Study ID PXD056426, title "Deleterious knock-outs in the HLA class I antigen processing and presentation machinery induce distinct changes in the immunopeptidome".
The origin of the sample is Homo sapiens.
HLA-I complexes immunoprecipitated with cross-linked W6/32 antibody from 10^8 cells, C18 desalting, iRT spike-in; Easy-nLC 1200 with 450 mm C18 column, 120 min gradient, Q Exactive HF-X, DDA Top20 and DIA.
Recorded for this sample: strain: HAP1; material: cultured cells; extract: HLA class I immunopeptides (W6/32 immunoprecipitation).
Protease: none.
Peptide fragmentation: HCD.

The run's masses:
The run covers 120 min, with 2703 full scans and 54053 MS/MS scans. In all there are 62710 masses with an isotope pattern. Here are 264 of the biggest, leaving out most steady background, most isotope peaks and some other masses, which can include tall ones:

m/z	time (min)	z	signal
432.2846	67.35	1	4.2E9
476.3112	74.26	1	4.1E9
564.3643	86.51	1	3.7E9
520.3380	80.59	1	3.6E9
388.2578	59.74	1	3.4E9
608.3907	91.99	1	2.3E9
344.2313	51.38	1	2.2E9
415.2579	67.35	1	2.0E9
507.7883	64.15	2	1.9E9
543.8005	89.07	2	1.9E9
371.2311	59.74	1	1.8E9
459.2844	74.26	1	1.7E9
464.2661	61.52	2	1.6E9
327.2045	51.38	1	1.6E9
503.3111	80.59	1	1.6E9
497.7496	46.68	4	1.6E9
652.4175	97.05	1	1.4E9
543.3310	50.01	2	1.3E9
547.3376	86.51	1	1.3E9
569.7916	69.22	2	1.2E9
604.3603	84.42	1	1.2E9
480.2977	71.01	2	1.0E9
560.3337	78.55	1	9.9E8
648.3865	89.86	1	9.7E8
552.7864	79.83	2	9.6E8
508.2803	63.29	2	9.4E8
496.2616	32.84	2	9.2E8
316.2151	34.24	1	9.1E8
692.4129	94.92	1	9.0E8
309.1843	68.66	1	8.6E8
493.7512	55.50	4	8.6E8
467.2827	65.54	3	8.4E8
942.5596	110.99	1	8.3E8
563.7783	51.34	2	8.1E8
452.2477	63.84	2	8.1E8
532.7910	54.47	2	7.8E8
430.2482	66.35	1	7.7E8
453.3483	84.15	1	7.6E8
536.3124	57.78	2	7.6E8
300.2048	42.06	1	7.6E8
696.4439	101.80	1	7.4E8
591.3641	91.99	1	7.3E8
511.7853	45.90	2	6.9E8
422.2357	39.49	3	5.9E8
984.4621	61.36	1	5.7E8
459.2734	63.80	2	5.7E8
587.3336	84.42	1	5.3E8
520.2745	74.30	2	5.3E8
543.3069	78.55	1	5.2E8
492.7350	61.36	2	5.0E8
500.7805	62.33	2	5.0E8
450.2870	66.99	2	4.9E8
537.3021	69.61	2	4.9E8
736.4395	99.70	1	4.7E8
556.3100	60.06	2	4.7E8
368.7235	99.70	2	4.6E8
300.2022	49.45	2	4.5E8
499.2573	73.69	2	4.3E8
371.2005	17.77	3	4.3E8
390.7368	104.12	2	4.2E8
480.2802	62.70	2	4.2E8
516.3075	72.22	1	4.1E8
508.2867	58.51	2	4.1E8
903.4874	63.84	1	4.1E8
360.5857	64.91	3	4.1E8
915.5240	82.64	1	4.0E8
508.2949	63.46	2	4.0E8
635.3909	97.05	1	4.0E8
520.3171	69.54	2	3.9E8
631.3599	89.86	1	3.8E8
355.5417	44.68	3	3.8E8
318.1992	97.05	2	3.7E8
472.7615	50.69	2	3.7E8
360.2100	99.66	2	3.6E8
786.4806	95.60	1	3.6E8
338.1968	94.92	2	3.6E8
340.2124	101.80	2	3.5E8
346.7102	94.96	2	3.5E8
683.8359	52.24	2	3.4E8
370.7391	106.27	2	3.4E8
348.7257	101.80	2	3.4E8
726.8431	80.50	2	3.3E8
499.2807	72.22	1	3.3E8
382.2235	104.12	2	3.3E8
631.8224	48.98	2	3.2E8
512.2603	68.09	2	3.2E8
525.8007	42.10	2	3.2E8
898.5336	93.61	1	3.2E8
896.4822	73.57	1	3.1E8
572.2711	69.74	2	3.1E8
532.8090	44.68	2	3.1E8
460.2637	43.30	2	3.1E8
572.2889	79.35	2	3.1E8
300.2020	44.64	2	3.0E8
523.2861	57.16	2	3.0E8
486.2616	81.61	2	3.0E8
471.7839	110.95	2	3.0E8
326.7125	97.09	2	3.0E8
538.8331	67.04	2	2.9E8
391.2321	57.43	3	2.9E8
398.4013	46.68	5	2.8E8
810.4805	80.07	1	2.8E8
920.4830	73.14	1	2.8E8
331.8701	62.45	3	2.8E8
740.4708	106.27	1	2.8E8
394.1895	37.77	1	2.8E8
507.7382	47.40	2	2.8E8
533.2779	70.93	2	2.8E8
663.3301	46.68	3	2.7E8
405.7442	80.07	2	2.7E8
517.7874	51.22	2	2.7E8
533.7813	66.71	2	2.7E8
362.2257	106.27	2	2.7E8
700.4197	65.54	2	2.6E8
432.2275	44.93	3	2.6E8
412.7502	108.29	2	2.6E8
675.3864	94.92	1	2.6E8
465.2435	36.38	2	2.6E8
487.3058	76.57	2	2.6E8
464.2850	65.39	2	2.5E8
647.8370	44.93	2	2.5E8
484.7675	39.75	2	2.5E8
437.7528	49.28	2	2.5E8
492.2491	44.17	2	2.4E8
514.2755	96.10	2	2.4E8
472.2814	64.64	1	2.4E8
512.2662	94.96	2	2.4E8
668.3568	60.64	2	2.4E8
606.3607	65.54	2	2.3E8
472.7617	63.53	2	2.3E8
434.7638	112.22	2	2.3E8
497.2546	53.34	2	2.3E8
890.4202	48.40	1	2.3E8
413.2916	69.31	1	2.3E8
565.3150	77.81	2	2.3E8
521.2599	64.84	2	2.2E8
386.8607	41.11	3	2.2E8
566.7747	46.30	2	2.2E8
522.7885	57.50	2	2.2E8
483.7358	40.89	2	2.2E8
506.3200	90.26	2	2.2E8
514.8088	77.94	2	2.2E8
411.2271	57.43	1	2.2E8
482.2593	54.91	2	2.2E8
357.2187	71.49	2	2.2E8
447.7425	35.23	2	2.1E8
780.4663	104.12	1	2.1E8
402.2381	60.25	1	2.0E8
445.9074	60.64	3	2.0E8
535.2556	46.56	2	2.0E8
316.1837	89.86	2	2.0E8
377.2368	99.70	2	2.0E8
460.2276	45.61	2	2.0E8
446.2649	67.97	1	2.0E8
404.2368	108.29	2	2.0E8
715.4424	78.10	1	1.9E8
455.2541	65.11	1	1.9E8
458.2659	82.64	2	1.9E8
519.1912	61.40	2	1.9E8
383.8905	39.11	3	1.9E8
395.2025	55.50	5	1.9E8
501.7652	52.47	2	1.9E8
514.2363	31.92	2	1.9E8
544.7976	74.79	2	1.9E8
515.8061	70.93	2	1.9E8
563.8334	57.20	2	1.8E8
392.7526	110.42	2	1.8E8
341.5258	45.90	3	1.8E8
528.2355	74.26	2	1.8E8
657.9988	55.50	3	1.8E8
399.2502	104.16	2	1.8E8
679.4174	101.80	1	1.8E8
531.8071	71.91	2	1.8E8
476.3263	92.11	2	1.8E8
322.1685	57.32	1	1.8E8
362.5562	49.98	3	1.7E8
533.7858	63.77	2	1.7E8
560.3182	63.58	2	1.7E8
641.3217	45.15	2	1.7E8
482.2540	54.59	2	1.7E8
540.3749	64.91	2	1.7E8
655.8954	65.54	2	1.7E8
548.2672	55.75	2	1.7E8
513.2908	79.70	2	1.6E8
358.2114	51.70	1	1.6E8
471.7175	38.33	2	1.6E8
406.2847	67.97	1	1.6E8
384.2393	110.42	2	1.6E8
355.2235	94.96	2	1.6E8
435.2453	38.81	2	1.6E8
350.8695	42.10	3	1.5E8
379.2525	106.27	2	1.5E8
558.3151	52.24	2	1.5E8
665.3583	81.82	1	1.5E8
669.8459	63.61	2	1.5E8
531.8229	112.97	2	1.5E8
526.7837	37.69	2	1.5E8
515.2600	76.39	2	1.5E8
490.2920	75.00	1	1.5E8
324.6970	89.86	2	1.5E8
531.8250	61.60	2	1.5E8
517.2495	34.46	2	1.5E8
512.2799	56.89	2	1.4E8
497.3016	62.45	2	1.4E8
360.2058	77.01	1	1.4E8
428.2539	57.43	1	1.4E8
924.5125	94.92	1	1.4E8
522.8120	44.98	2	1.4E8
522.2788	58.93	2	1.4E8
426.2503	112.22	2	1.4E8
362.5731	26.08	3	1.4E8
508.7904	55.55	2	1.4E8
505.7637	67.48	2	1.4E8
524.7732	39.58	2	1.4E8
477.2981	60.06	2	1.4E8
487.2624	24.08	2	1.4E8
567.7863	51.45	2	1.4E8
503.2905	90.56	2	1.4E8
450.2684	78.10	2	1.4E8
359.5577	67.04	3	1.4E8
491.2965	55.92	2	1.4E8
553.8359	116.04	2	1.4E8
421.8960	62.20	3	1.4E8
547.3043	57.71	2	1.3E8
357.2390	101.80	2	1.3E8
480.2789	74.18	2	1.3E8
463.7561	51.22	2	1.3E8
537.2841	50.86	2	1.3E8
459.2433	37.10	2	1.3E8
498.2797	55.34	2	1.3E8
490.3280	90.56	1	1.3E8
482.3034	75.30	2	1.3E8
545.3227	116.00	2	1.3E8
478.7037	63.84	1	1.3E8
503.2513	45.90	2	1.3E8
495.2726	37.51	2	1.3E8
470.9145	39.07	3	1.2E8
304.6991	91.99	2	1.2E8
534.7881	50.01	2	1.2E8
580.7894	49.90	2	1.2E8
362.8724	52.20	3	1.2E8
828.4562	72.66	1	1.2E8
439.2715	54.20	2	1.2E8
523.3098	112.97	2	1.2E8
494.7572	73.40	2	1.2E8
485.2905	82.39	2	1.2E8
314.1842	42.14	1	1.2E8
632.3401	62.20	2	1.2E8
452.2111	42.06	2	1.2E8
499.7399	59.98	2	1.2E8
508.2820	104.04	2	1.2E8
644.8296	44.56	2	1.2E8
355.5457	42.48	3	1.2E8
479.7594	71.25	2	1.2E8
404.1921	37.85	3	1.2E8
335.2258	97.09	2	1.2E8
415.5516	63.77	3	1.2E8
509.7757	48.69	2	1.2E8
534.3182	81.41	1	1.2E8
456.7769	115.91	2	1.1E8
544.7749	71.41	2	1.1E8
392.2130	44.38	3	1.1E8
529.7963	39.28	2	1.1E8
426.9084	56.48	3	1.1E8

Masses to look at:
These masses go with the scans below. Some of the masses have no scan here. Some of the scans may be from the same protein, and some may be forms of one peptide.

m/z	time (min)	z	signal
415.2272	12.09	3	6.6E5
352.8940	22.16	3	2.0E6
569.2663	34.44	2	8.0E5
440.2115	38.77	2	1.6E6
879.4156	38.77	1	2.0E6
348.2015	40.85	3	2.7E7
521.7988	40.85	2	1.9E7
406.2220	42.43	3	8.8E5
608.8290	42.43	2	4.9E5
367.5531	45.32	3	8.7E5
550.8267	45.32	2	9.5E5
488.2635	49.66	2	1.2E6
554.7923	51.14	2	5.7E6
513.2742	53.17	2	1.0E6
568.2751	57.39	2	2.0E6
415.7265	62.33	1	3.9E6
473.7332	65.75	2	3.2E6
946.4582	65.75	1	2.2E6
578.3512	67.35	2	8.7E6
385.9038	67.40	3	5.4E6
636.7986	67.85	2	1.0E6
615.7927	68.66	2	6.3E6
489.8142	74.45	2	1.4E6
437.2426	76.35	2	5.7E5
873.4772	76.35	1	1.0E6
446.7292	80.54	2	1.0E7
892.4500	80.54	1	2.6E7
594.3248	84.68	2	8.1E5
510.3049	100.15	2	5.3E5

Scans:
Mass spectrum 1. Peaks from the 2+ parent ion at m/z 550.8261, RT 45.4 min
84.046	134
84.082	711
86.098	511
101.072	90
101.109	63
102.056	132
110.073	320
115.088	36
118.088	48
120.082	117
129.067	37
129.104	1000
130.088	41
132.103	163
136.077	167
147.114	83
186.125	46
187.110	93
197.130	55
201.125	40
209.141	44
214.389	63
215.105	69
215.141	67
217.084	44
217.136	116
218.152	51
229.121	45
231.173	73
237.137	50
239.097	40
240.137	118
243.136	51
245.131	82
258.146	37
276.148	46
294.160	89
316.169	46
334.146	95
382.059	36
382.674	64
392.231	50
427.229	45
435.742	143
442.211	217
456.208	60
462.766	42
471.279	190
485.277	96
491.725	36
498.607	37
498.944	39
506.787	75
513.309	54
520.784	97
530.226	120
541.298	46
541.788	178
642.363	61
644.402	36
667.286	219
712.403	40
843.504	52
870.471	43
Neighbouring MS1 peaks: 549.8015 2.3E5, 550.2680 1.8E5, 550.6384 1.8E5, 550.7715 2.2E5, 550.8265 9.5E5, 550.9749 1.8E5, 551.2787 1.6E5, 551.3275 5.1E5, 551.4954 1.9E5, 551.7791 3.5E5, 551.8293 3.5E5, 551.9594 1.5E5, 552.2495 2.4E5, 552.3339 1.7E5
Fragment ions:
  84.046 E-H2O immonium
  84.082 K-NH3 immonium
  86.098 L/I immonium
  101.072 Q immonium
  101.109 a(1)
  102.056 E immonium
  132.103 y(1)
  231.173 y(2)
  240.137 b(2)-H2O
  258.146 b(2)
  427.229 b(8)-NH3^2
  435.742 b(8)^2
  485.277 b(9)^2
  642.363 b(6)
  644.402 y(6)
  843.504 y(8)
  870.471 b(8)
Peptide: KEAQGKIDVL, probability 0.99

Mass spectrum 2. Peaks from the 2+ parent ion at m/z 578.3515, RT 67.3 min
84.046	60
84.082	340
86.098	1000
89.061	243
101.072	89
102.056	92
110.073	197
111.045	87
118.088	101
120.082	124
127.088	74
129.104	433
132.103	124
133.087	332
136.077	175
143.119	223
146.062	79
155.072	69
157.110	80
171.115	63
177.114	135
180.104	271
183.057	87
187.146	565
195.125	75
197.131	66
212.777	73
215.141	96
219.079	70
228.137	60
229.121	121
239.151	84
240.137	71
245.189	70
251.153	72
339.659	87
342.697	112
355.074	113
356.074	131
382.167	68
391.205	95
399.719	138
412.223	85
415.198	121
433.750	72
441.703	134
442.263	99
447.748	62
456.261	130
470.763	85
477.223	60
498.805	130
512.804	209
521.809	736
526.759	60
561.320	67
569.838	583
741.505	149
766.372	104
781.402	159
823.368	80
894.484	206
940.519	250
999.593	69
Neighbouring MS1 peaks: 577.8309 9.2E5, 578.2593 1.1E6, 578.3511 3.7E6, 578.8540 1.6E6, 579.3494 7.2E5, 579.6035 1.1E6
Fragment ions:
  84.046 E-H2O immonium
  86.098 L/I immonium
  102.056 E immonium
  132.103 y(1)
  245.189 y(2)
  342.697 b(5)^2
  391.205 b(6)-NH3^2
  399.719 b(6)^2
  415.198 b(3)
  447.748 b(7)-NH3^2
  456.261 b(7)^2
  512.804 b(8)^2
  569.838 precursor-NH3^2
  741.505 y(6)
  781.402 b(6)-NH3
  894.484 b(7)-NH3
  999.593 y(8)
Peptide: REEIRNIIL, probability 0.99

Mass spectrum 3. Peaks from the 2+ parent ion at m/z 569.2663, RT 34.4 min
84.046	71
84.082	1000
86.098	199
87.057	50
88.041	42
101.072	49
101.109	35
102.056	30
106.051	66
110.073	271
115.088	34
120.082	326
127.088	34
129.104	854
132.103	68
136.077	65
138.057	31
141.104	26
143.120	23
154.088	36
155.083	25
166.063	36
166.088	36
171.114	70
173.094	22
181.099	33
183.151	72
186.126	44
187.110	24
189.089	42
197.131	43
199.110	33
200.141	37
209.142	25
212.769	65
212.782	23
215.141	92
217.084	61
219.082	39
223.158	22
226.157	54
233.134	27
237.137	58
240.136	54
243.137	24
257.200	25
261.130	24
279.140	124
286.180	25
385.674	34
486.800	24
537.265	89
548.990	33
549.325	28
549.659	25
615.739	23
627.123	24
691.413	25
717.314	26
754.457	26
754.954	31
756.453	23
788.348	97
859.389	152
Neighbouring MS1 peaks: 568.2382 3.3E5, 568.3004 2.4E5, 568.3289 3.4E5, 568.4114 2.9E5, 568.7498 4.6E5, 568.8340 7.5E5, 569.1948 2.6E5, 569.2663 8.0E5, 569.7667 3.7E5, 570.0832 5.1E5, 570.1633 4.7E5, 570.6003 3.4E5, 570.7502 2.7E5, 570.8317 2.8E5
Fragment ions:
  84.046 E-H2O immonium
  84.082 K-NH3 immonium
  86.098 L/I immonium
  88.041 D immonium
  101.072 Q immonium
  101.109 a(1)
  102.056 E immonium
  132.103 y(1)
  215.141 y(2)-CH4SO
  240.136 b(2)-H2O
  261.130 y(2)-H2O
  279.140 y(2)
  286.180 y(3)-CH4SO
  385.674 b(7)-H2O^2
  537.265 precursor-CH4SO^2
  717.314 b(6)
  788.348 b(7)
  859.389 b(8)
Peptide: KEQDDTAAM[+15.9949]L, probability 0.90

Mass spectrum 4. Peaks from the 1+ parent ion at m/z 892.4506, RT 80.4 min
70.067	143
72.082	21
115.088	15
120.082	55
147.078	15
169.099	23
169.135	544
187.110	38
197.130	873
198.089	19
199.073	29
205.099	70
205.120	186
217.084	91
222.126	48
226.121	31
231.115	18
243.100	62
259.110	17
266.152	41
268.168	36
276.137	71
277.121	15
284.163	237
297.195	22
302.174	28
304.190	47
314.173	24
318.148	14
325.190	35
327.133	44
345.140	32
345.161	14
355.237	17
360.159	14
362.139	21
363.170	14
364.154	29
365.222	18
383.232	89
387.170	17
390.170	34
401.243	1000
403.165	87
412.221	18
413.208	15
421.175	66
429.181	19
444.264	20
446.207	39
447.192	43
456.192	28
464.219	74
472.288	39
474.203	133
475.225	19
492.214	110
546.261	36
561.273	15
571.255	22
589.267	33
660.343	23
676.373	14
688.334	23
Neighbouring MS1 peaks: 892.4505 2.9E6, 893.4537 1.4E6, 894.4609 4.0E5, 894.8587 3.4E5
Fragment ions:
  70.067 P immonium
  72.082 V immonium
  120.082 F immonium
  169.099 int. AP
  169.135 int. PV-CO
  187.110 y(2)-H2O
  197.130 int. PV
  205.099 int. FG
  205.120 y(2)
  217.084 b(2)
  226.121 int. GAP
  259.110 int. EF-H2O
  266.152 int. PVS-H2O
  268.168 int. APV
  276.137 int. FGA
  277.121 int. EF
  284.163 int. PVS
  304.190 y(3)
  325.190 int. GAPV
  364.154 b(3)
  383.232 y(4)-H2O
  401.243 y(4)
  403.165 b(4)-H2O
  421.175 b(4)
  464.219 a(5)
  474.203 b(5)-H2O
  492.214 b(5)
  561.273 a(6)
  571.255 b(6)-H2O
  589.267 b(6)
  660.343 a(7)
  676.373 y(7)
  688.334 b(7)
Peptide: SEFGAPVSV, probability 0.99

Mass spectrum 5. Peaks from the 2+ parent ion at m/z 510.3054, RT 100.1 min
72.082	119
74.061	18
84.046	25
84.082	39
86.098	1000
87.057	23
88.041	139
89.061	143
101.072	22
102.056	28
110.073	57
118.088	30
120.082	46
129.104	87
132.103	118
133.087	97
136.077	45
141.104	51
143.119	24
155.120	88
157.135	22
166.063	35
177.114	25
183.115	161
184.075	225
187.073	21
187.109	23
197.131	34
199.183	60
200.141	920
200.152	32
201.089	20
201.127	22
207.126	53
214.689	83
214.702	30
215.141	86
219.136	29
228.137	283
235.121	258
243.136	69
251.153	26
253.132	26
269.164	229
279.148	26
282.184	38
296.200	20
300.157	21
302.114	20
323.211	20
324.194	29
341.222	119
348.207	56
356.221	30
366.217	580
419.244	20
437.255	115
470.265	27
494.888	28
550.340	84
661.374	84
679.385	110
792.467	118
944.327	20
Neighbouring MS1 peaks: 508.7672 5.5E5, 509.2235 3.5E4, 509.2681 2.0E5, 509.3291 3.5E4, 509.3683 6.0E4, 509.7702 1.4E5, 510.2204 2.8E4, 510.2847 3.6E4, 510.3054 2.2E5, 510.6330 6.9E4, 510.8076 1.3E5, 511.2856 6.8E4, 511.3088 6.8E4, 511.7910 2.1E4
Fragment ions:
  84.046 E-H2O immonium
  86.098 L/I immonium
  87.057 a(1)
  102.056 E immonium
  110.073 H immonium
  132.103 y(1)
  200.141 a(2)
  207.126 int. PH-CO
  215.141 int. LE-CO
  228.137 b(2)
  235.121 int. PH
  243.136 int. LE
  251.153 y(2)-H2O
  269.164 y(2)
  282.184 int. IAP
  323.211 b(3)-H2O
  324.194 b(3)-NH3
  341.222 b(3)
  348.207 y(3)-H2O
  356.221 int. LLE
  366.217 y(3)
  419.244 y(4)-H2O
  437.255 y(4)
  470.265 b(4)
  550.340 y(5)
  661.374 y(6)-H2O
  679.385 y(6)
  792.467 y(7)
Peptide: NLLEIAPHL, probability 0.99

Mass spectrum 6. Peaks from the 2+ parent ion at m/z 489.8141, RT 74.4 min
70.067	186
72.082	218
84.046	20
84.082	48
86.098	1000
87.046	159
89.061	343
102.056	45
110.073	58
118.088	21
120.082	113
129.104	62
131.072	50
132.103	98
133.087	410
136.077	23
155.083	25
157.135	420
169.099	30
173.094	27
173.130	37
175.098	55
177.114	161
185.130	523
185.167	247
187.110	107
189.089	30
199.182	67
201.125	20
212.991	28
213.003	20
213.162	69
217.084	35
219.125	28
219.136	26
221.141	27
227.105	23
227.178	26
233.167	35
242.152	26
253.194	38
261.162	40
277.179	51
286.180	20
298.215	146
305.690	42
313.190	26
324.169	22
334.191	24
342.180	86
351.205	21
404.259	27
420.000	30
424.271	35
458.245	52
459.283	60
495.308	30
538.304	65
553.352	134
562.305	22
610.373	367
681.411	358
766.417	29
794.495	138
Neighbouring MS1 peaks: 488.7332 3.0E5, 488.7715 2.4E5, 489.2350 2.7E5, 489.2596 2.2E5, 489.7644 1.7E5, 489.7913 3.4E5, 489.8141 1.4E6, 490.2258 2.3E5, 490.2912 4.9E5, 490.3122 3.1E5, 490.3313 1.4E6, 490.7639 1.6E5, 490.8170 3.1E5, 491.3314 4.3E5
Fragment ions:
  70.067 P immonium
  86.098 L/I immonium
  155.083 int. GP
  157.135 a(2)
  169.099 y(2)-H2O
  185.130 b(2)
  187.110 y(2)
  199.182 int. LL-CO
  227.178 int. LL
  242.152 int. LAG
  277.179 y(5)^2
  298.215 b(3)
  305.690 y(6)^2
  424.271 int. GPLR
  553.352 y(5)
  610.373 y(6)
  681.411 y(7)
  794.495 y(8)
Peptide: ALLAGPLRPA, probability 0.99

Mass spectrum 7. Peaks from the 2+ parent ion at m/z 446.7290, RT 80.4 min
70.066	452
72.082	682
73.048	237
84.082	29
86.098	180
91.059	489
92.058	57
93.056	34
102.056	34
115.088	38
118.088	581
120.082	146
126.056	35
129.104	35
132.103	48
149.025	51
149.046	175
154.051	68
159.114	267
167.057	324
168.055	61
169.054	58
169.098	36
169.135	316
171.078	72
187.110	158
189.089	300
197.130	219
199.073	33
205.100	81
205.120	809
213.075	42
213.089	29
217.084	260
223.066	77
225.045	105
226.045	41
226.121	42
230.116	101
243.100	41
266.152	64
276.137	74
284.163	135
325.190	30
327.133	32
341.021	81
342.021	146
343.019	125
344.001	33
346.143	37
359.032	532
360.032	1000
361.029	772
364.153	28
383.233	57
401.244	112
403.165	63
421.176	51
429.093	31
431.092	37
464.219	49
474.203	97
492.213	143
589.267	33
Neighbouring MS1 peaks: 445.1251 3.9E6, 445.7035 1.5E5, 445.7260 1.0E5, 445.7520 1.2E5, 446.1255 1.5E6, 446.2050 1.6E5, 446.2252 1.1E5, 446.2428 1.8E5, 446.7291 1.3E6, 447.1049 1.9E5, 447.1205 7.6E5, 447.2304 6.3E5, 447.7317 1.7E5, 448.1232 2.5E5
Same neutral mass as scan 4, in a different charge state and at about the same time. The peaks in common include scan 4's b(2), b(3), b(4), b(5), b(6), y(2) and y(4).
Fragment ions:
  70.066 P immonium
  72.082 V immonium
  102.056 E immonium
  118.088 y(1)
  120.082 F immonium
  187.110 y(2)-H2O
  189.089 a(2)
  199.073 b(2)-H2O
  205.120 y(2)
  217.084 b(2)
  226.121 int. GAP
  266.152 int. PVS-H2O
  276.137 int. FGA
  284.163 int. PVS
  325.190 int. GAPV
  346.143 b(3)-H2O
  364.153 b(3)
  383.233 y(4)-H2O
  401.244 y(4)
  403.165 b(4)-H2O
  421.176 b(4)
  464.219 a(5)
  474.203 b(5)-H2O
  492.213 b(5)
  589.267 b(6)
Peptide: SEFGAPVSV, probability 0.99

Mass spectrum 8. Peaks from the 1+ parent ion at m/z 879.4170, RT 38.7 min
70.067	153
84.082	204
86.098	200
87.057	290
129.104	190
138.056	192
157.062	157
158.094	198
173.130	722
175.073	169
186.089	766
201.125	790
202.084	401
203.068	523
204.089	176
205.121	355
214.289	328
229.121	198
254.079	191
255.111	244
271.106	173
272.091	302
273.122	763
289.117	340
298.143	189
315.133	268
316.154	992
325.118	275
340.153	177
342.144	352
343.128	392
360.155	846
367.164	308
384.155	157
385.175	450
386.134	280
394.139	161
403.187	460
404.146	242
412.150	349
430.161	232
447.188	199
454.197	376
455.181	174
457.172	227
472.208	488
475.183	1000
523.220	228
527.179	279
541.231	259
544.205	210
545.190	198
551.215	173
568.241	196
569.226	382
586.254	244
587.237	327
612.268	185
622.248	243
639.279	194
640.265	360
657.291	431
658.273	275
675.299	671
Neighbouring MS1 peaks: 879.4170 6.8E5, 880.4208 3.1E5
Fragment ions:
  86.098 L/I immonium
  87.057 N immonium
  173.130 a(2)
  201.125 b(2)
  205.121 y(2)
  255.111 int. SNA-H2O
  271.106 int. SSN-H2O
  273.122 int. SNA
  289.117 int. SSN
  316.154 b(3)
  360.155 int. SSNA
  385.175 b(4)-H2O
  403.187 b(4)
  404.146 int. DSSN
  472.208 b(5)-H2O
  586.254 b(6)-H2O
  587.237 b(6)-NH3
  657.291 b(7)-H2O
  658.273 b(7)-NH3
  675.299 b(7)
Peptide: SLDSSNASV, probability 0.95

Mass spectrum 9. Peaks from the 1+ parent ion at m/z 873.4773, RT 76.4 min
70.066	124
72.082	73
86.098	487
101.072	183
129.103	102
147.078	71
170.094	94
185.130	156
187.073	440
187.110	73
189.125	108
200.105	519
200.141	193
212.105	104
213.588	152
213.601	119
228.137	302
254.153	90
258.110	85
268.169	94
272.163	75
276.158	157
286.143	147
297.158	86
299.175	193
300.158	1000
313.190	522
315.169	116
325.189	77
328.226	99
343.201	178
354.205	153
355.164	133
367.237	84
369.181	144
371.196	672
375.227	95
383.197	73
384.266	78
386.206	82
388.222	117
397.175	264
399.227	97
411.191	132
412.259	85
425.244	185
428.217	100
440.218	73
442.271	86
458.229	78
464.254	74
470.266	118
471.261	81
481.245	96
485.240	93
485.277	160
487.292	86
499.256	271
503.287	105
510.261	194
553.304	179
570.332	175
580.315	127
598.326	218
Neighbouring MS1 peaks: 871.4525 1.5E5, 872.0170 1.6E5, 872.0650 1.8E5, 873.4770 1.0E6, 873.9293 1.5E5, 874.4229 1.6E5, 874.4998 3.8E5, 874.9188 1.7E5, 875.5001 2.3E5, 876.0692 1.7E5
Fragment ions:
  72.082 V immonium
  86.098 L/I immonium
  101.072 Q immonium
  187.073 b(2)
  189.125 y(2)
  272.163 a(3)
  276.158 y(3)
  297.158 int. QVS-H2O
  299.175 int. AQV
  300.158 b(3)
  313.190 int. LAQ
  315.169 int. QVS
  343.201 a(4)
  371.196 b(4)
  375.227 y(4)
  386.206 int. AQVS
  412.259 int. LAQV
  471.261 a(5)
  481.245 b(5)-H2O
  485.277 y(5)-H2O
  499.256 b(5)
  503.287 y(5)
  570.332 a(6)
  580.315 b(6)-H2O
  598.326 b(6)
Peptide: GELAQVSGL, probability 0.99

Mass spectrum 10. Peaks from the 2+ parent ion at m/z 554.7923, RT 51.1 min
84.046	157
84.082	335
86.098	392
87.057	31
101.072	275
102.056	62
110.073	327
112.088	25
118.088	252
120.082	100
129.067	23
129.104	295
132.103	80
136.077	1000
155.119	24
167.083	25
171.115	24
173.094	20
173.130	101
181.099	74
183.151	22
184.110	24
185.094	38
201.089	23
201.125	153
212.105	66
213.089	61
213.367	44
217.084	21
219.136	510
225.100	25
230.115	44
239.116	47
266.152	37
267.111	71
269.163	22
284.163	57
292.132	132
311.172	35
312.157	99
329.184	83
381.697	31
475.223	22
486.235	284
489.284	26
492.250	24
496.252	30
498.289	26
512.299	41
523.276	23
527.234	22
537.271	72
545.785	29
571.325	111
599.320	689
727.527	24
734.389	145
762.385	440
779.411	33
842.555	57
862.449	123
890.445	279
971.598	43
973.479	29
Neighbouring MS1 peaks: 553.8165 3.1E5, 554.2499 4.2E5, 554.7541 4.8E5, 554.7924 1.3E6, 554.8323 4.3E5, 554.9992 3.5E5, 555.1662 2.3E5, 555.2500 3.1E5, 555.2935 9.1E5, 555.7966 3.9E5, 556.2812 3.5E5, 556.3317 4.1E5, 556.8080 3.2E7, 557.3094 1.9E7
Fragment ions:
  84.046 E-H2O immonium
  86.098 L/I immonium
  101.072 Q immonium
  102.056 E immonium
  112.088 R-NH3 immonium
  118.088 y(1)
  136.077 Y immonium
  173.094 int. EA-CO
  201.089 int. EA
  201.125 y(2)-H2O
  212.105 int. QT-H2O
  219.136 y(2)
  230.115 int. QT
  292.132 int. YQ
  329.184 y(3)-H2O
  381.697 b(6)^2
  486.235 b(4)
  492.250 y(4)-H2O
  496.252 b(8)^2
  545.785 precursor-H2O^2
  571.325 a(5)
  599.320 b(5)
  734.389 a(6)
  762.385 b(6)
  862.449 a(7)
  890.445 b(7)
  973.479 b(8)-H2O
Peptide: REAEIYQTV, probability 0.99

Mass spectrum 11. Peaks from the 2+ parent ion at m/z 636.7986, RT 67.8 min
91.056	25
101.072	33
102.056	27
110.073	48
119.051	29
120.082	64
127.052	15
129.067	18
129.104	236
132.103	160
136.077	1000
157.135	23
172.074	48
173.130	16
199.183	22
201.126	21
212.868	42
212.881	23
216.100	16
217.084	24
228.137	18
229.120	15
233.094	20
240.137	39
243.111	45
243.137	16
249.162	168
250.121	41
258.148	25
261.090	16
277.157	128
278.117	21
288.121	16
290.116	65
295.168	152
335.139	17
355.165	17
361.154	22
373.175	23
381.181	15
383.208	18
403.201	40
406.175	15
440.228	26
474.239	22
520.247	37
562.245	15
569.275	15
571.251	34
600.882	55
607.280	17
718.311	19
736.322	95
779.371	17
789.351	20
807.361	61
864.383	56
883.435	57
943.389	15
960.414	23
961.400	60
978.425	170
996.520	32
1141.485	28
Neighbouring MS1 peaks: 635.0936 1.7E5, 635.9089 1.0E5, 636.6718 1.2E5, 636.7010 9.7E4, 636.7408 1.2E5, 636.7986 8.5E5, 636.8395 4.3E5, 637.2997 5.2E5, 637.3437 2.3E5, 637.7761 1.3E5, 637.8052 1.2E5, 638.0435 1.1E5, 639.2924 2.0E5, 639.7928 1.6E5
Fragment ions:
  101.072 int. AG-CO
  102.056 E immonium
  120.082 F immonium
  129.067 int. AG
  132.103 y(1)
  136.077 Y immonium
  172.074 int. GN
  217.084 int. SE
  240.137 b(2)-H2O
  243.111 int. AGN
  250.121 int. NY-CO
  258.148 b(2)
  277.157 y(2)-H2O
  278.117 int. NY
  288.121 int. SEA
  295.168 y(2)
  335.139 int. GNY
  355.165 b(3)-H2O
  373.175 b(3)
  406.175 int. AGNY
  520.247 b(4)
  562.245 b(10)-H2O^2
  571.251 b(10)^2
  607.280 b(5)
  718.311 b(6)-H2O
  736.322 b(6)
  779.371 a(7)
  789.351 b(7)-H2O
  807.361 b(7)
  864.383 b(8)
  960.414 b(9)-H2O
  961.400 b(9)-NH3
  978.425 b(9)
  1141.485 b(10)
Peptide: KEDFSEAGNYL, probability 0.99

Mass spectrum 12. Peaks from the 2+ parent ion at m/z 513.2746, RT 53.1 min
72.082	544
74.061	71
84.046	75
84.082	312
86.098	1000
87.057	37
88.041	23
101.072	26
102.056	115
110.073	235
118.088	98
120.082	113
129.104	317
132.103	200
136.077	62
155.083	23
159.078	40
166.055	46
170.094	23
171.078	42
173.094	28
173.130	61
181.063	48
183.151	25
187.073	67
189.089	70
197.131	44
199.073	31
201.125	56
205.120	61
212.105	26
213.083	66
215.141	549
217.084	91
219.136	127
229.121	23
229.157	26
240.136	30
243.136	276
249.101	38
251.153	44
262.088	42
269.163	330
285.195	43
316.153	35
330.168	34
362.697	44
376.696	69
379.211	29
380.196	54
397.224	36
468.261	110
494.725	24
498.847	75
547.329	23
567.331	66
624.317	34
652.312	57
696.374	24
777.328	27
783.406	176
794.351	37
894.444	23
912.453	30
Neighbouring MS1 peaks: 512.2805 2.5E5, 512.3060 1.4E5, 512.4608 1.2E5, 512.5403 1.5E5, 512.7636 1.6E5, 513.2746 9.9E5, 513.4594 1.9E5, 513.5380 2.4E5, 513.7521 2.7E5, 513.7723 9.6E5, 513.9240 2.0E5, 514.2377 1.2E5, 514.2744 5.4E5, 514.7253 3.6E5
Fragment ions:
  72.082 V immonium
  84.046 E-H2O immonium
  86.098 L/I immonium
  101.072 Q immonium
  102.056 E immonium
  110.073 H immonium
  132.103 y(1)
  189.089 int. ES-CO
  199.073 int. ES-H2O
  201.125 int. EV-CO
  215.141 a(2)
  217.084 int. ES
  229.121 int. EV
  243.136 b(2)
  251.153 y(2)-H2O
  269.163 y(2)
  316.153 int. SEV
  330.168 b(3)
  379.211 y(3)-H2O
  380.196 y(3)-NH3
  397.224 y(3)
  468.261 y(4)
  567.331 y(5)
  696.374 y(6)
  783.406 y(7)
  894.444 b(8)
  912.453 y(8)
Peptide: LESEVAQHL, probability 0.99

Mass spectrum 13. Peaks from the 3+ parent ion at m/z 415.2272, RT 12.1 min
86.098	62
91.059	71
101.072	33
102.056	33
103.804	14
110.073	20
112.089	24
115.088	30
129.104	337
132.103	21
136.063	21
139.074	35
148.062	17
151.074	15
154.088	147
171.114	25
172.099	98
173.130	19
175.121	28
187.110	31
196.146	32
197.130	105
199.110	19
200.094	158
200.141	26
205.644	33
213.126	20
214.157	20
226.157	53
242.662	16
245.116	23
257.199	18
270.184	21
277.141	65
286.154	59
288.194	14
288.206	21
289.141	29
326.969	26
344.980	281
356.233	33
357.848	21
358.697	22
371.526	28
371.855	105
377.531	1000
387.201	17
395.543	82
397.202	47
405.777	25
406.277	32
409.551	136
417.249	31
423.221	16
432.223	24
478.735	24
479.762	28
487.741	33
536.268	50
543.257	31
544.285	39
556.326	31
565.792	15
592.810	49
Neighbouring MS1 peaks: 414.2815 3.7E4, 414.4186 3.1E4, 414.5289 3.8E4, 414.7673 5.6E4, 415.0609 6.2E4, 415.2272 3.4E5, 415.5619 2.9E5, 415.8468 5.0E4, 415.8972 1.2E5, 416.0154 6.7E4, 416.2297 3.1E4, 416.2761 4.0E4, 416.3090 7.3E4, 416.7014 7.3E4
Fragment ions:
  86.098 L/I immonium
  101.072 Q immonium
  102.056 E immonium
  112.089 R-NH3 immonium
  132.103 y(1)
  286.154 b(2)
  288.206 y(2)
  387.201 a(3)
  409.551 precursor-NH3^3
  417.249 y(3)
  478.735 b(7)^2
  479.762 y(7)^2
  543.257 b(4)
  544.285 y(8)^2
  556.326 y(4)-NH3
Peptide: REEQQRERL, probability 0.90

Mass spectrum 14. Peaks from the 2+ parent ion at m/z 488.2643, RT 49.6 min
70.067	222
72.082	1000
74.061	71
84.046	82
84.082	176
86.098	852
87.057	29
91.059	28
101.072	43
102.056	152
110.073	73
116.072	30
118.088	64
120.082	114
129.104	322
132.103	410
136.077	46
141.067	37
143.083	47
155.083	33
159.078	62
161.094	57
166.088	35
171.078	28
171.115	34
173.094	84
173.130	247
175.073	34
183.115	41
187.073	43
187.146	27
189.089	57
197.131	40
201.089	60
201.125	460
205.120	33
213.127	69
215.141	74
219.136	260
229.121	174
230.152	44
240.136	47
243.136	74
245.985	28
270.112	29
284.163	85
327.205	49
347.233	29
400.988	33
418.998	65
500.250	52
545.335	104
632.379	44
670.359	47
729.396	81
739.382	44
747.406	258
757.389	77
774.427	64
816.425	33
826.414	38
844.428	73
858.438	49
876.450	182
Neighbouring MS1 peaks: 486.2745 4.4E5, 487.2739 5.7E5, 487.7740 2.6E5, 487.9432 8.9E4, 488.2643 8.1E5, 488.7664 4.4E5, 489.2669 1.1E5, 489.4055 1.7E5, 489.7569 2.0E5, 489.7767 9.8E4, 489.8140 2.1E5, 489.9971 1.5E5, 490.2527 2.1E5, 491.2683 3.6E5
Fragment ions:
  72.082 V immonium
  84.046 E-H2O immonium
  86.098 L/I immonium
  102.056 E immonium
  132.103 y(1)
  171.115 int. IG
  175.073 int. SS
  201.125 a(2)
  219.136 y(2)
  229.121 b(2)
  500.250 b(4)
  632.379 y(6)
  670.359 b(6)
  729.396 y(7)-H2O
  739.382 b(7)-H2O
  747.406 y(7)
  757.389 b(7)
  816.425 a(8)
  826.414 b(8)-H2O
  844.428 b(8)
  858.438 y(8)-H2O
  876.450 y(8)
Peptide: VEDRIGSSL, probability 0.99

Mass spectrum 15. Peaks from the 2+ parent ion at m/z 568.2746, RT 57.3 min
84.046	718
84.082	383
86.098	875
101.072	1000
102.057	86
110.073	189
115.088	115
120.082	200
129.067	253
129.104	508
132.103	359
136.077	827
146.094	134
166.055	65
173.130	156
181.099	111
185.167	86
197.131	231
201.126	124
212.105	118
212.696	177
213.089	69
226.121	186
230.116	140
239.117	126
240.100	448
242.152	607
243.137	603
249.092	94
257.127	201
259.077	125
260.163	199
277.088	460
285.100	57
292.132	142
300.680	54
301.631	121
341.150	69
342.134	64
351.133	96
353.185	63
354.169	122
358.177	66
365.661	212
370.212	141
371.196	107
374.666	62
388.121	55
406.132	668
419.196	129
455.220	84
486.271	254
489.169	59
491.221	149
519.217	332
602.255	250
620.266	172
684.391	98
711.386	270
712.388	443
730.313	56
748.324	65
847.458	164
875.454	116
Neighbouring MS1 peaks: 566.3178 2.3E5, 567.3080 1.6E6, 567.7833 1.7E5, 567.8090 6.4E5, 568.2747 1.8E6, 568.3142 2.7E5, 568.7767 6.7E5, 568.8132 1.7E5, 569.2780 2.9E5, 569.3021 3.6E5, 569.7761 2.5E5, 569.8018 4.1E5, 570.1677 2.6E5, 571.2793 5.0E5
Fragment ions:
  84.046 E-H2O immonium
  86.098 L/I immonium
  101.072 Q immonium
  102.057 E immonium
  132.103 y(1)
  213.089 b(2)-CH4SO
  242.152 y(2)-H2O
  243.137 y(2)-NH3
  249.092 a(2)
  259.077 b(2)-H2O
  260.163 y(2)
  277.088 b(2)
  342.134 b(3)-CH4SO
  358.177 int. TQQ
  370.212 y(3)-H2O
  371.196 y(3)-NH3
  388.121 b(3)-H2O
  406.132 b(3)
  455.220 b(4)-CH4SO
  491.221 a(4)
  519.217 b(4)
  602.255 b(5)-H2O
  620.266 b(5)
  730.313 b(6)-H2O
  748.324 b(6)
Peptide: M[+15.9949]EEITQQQL, probability 0.99

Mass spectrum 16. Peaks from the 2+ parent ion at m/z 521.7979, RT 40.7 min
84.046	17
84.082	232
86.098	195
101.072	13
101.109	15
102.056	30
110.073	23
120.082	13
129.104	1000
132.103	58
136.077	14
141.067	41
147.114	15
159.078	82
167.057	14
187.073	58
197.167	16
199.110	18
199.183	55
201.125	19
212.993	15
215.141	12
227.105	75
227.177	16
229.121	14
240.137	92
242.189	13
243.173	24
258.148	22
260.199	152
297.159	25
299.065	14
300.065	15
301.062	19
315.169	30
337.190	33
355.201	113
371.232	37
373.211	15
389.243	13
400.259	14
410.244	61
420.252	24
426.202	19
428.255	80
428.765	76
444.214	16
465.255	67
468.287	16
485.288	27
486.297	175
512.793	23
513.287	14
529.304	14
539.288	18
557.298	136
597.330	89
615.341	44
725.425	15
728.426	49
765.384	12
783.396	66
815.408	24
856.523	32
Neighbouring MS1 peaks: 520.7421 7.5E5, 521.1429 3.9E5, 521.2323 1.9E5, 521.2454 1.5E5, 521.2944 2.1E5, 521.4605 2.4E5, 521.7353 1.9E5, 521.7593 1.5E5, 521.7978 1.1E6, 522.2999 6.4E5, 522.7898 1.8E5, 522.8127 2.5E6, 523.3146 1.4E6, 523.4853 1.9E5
Fragment ions:
  84.046 E-H2O immonium
  84.082 K-NH3 immonium
  86.098 L/I immonium
  101.109 K immonium
  102.056 E immonium
  132.103 y(1)
  159.078 a(2)
  187.073 b(2)
  199.110 int. EP-CO
  227.105 int. EP
  240.137 int. EK-H2O
  242.189 y(2)-H2O
  243.173 y(2)-NH3
  258.148 int. EK
  260.199 y(2)
  297.159 b(3)-H2O
  315.169 b(3)
  337.190 int. PEK-H2O
  355.201 int. PEK
  371.232 y(3)-H2O
  389.243 y(3)
  400.259 a(4)
  410.244 b(4)-H2O
  420.252 y(7)-NH3^2
  428.255 b(4)
  428.765 y(7)^2
  468.287 y(4)-H2O
  486.297 y(4)
  512.793 precursor-H2O^2
  513.287 precursor-NH3^2
  529.304 a(5)
  539.288 b(5)-H2O
  557.298 b(5)
  597.330 y(5)-H2O
  615.341 y(5)
  728.426 y(6)
  765.384 b(7)-H2O
  783.396 b(7)
  856.523 y(7)
Peptide: GEKLEPEKL, probability 0.99

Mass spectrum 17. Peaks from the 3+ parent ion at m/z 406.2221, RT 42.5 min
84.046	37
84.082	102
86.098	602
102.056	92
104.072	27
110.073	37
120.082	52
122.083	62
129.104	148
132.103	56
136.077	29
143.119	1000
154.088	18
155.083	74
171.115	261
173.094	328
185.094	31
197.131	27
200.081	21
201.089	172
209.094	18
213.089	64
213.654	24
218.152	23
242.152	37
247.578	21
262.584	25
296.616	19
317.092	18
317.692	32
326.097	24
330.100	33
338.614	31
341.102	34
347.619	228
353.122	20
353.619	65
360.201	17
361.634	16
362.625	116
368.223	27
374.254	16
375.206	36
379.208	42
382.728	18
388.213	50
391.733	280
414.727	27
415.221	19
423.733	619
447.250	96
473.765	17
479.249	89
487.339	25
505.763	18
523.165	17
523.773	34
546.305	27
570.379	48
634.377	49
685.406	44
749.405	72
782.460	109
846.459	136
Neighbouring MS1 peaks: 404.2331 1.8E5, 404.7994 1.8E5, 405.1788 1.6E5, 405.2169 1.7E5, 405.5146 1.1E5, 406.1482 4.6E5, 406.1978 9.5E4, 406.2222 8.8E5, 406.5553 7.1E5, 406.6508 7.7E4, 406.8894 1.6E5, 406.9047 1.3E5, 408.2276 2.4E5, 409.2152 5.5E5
Fragment ions:
  84.046 E-H2O immonium
  84.082 K-NH3 immonium
  86.098 L/I immonium
  102.056 E immonium
  143.119 a(2)
  171.115 b(2)
  173.094 int. AE-CO
  185.094 int. PD-CO
  201.089 int. AE
  213.089 int. PD
  218.152 y(2)
  242.152 b(3)
  317.692 y(5)^2
  374.254 y(3)
  375.206 y(6)^2
  391.733 y(7)-CH4SO^2
  414.727 y(7)-H2O^2
  415.221 y(7)-NH3^2
  423.733 y(7)^2
  479.249 y(8)-H2O^2
  487.339 y(4)
  523.773 y(9)^2
  570.379 y(5)-CH4SO
  634.377 y(5)
  685.406 y(6)-CH4SO
  749.405 y(6)
  782.460 y(7)-CH4SO
  846.459 y(7)
Peptide: GLAEPDM[+15.9949]LRKA, probability 0.99

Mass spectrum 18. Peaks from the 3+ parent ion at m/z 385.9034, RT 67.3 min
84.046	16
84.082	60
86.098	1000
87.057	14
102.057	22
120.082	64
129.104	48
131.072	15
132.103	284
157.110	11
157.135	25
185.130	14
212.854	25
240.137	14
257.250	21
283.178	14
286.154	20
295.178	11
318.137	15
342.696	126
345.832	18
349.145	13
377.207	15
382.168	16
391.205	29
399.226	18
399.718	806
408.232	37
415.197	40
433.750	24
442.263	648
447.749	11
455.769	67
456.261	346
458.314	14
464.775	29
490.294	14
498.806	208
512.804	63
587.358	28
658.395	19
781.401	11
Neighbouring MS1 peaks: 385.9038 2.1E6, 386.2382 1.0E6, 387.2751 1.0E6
Same neutral mass as scan 2, at another charge and at about the same time. Shared peaks include scan 2's b(3), b(5)^2, b(6)^2, b(7)^2, b(8)^2 and y(1).
Fragment ions:
  84.046 E-H2O immonium
  86.098 L/I immonium
  87.057 N immonium
  102.057 E immonium
  132.103 y(1)
  286.154 b(2)
  342.696 b(5)^2
  391.205 b(6)-NH3^2
  399.718 b(6)^2
  415.197 b(3)
  447.749 b(7)-NH3^2
  456.261 b(7)^2
  512.804 b(8)^2
  781.401 b(6)-NH3
Peptide: REEIRNIIL, probability 0.98

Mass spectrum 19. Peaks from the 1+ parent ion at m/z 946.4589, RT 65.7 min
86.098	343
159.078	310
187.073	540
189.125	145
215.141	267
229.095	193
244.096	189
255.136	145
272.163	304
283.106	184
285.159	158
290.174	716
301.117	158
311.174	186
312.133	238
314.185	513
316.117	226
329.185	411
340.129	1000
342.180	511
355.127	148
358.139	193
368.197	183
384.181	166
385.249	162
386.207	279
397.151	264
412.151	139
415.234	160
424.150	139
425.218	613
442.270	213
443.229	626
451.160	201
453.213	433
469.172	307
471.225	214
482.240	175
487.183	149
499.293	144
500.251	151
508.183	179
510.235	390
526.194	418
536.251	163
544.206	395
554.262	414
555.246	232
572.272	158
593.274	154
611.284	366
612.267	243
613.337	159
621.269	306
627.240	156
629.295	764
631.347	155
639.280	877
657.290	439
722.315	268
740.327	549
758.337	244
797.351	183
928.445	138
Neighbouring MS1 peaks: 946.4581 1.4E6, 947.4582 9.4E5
Fragment ions:
  86.098 L/I immonium
  159.078 a(2)
  187.073 b(2)
  189.125 y(2)
  229.095 int. GGGG
  244.096 int. EGG
  272.163 y(3)-H2O
  285.159 int. GGGL
  290.174 y(3)
  301.117 int. EGGG
  316.117 b(3)
  329.185 int. GGLT
  385.249 y(4)-H2O
  412.151 b(5)-H2O
  442.270 y(5)-H2O
  469.172 b(6)-H2O
  487.183 b(6)
  499.293 y(6)-H2O
  526.194 b(7)-H2O
  544.206 b(7)
  613.337 y(8)-H2O
  629.295 a(8)
  631.347 y(8)
  639.280 b(8)-H2O
  657.290 b(8)
  740.327 b(9)-H2O
  758.337 b(9)
  797.351 b(10)-H2O
  928.445 precursor-H2O
Peptide: GEEGGGGLTGL, probability 0.99

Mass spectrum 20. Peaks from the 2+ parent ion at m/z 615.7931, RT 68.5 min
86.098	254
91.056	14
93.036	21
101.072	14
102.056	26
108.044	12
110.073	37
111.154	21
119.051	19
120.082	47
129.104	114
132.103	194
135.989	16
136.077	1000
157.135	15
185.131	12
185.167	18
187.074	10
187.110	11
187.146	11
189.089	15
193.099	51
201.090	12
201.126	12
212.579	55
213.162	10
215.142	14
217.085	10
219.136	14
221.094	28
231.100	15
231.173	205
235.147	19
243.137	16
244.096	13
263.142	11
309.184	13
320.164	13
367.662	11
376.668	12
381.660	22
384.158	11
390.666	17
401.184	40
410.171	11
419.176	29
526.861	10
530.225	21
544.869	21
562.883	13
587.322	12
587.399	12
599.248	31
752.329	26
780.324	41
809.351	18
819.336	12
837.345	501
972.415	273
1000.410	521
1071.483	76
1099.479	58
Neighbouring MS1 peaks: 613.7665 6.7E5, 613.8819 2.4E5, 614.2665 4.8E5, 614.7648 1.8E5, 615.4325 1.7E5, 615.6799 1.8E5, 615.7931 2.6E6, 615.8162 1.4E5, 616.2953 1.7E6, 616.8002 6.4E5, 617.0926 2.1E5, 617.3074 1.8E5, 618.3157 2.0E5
Fragment ions:
  86.098 L/I immonium
  102.056 E immonium
  132.103 y(1)
  136.077 Y immonium
  189.089 int. ES-CO
  193.099 int. YG-CO
  213.162 y(2)-H2O
  217.085 int. ES
  221.094 int. YG
  231.173 y(2)
  235.147 int. YV-CO
  263.142 int. YV
  320.164 int. GYV
  381.660 b(6)-H2O^2
  384.158 b(3)-NH3
  390.666 b(6)^2
  401.184 b(3)
  410.171 b(7)-H2O^2
  419.176 b(7)^2
  530.225 b(4)
  599.248 b(5)-H2O
  752.329 a(6)
  780.324 b(6)
  809.351 a(7)
  819.336 b(7)-H2O
  837.345 b(7)
  972.415 a(8)
  1000.410 b(8)
  1071.483 a(9)
  1099.479 b(9)
Peptide: REDESYGYVL, probability 0.99

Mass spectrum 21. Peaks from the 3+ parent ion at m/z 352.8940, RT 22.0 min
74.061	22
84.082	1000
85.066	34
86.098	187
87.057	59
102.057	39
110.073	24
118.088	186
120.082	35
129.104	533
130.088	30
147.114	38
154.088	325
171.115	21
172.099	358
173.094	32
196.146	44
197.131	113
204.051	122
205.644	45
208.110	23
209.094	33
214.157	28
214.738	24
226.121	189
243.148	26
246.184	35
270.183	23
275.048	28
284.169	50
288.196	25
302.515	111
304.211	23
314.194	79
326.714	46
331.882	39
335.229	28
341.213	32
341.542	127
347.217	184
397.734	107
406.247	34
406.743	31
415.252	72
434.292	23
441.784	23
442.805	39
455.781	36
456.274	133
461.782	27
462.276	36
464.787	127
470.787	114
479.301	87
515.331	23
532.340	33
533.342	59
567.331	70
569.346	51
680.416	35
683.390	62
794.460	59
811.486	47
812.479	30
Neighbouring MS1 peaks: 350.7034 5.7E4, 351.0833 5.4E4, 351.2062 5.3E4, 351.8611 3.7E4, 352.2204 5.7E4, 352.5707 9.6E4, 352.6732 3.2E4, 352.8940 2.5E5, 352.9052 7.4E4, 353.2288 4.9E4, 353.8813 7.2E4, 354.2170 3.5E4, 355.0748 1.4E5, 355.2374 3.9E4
Fragment ions:
  84.082 K-NH3 immonium
  86.098 L/I immonium
  87.057 N immonium
  118.088 y(1)
  246.184 y(2)
  347.217 precursor-NH3^3
  397.734 b(7)-NH3^2
  406.247 b(7)^2
  406.743 b(7)^2+i
  455.781 y(8)-H2O^2
  456.274 y(8)-NH3^2
  461.782 b(8)-NH3^2
  464.787 y(8)^2
  680.416 b(6)-NH3
  794.460 b(7)-NH3
  811.486 b(7)
  812.479 b(7)+i
Peptide: KLLDARNKV, probability 0.70; alternatively RADLINKKV, probability 0.05
Different peptides fit this precursor.

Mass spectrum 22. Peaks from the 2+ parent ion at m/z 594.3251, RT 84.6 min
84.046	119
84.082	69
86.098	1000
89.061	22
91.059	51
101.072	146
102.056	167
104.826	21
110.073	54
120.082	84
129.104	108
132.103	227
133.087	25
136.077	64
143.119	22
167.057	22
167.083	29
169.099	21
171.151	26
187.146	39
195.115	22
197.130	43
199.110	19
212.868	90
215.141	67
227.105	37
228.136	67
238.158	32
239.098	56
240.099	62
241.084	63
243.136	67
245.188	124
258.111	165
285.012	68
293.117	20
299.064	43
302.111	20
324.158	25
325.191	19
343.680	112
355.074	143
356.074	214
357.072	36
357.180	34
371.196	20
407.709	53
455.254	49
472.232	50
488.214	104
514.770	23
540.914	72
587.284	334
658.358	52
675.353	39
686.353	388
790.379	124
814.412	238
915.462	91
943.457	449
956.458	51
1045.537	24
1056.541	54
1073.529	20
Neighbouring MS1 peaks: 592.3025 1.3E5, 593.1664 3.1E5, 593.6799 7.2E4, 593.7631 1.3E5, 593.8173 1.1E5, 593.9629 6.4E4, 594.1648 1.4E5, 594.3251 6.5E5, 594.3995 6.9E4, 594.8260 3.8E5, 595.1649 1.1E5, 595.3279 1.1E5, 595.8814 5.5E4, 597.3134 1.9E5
Fragment ions:
  84.046 E-H2O immonium
  86.098 L/I immonium
  101.072 Q immonium
  102.056 E immonium
  132.103 y(1)
  215.141 int. EL-CO
  228.136 int. VQ
  240.099 int. QE-H2O
  243.136 int. EL
  245.188 y(2)
  258.111 int. QE
  343.680 b(6)^2
  357.180 int. VQE
  371.196 int. QEL
  407.709 b(7)^2
  472.232 b(8)^2
  488.214 b(4)
  587.284 b(5)
  658.358 a(6)
  686.353 b(6)
  814.412 b(7)
  915.462 a(8)
  943.457 b(8)
  1056.541 b(9)
Peptide: RESDVVQELL, probability 0.99

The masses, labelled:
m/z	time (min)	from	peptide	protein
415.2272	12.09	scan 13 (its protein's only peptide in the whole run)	REEQQRERL	SIRT7 (rests on one peptide)
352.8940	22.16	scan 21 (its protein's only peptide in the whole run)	KLLDARNKV (uncertain)	CCL25, if the peptide is right (rests on one peptide)
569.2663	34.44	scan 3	KEQDDTAAM[+15.9949]L	PELP1
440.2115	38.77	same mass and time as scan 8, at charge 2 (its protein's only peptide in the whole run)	SLDSSNASV	CAMK1D (rests on one peptide)
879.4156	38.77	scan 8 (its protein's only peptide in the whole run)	SLDSSNASV	CAMK1D (rests on one peptide)
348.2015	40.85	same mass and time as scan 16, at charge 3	GEKLEPEKL	ADNP2
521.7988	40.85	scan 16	GEKLEPEKL	ADNP2
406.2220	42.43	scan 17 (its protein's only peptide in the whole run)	GLAEPDM[+15.9949]LRKA	ORC6 (rests on one peptide)
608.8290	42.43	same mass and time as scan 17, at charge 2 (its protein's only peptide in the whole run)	GLAEPDM[+15.9949]LRKA	ORC6 (rests on one peptide)
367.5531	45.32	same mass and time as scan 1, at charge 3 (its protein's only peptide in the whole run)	KEAQGKIDVL	RAB3IP (rests on one peptide)
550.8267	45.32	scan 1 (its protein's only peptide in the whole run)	KEAQGKIDVL	RAB3IP (rests on one peptide)
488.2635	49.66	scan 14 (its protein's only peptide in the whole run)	VEDRIGSSL	USP32 (rests on one peptide)
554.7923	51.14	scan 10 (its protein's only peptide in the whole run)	REAEIYQTV	TGFBR1 (or a close relative) (rests on one peptide)
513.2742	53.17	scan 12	LESEVAQHL	GPD2
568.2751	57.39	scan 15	M[+15.9949]EEITQQQL	MTOR
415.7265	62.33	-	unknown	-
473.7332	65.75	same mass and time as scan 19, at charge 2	GEEGGGGLTGL	TBC1D8B
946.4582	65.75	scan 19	GEEGGGGLTGL	TBC1D8B
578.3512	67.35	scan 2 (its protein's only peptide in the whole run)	REEIRNIIL	SENP6 (rests on one peptide)
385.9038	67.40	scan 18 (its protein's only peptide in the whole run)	REEIRNIIL	SENP6 (rests on one peptide)
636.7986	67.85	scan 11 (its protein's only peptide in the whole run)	KEDFSEAGNYL	TXNDC16 (rests on one peptide)
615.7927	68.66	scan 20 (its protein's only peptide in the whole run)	REDESYGYVL	EXOSC10 (rests on one peptide)
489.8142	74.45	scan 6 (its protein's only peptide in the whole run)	ALLAGPLRPA	RTL8A (rests on one peptide)
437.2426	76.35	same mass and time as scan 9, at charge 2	GELAQVSGL	MTOR
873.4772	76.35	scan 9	GELAQVSGL	MTOR
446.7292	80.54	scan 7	SEFGAPVSV	PELP1
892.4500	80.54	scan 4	SEFGAPVSV	PELP1
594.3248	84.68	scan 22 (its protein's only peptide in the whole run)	RESDVVQELL	USP36 (rests on one peptide)
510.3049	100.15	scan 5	NLLEIAPHL	GPD2

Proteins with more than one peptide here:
- Scans 3, 4 and 7: 2 peptides of Proline-, glutamic acid- and leucine-rich protein 1 (PELP1, Q8IZL8). These scans cover residues 328-336 and 1100-1109 of its 1130 residues.
- Scans 5 and 12: 2 peptides of Glycerol-3-phosphate dehydrogenase, mitochondrial (GPD2, P43304). These scans cover residues 146-154 and 489-497 of its 727 residues.
- Scans 9 and 15: 2 peptides of Serine/threonine-protein kinase mTOR (MTOR, P42345). These scans cover residues 286-294 and 803-811 of its 2549 residues.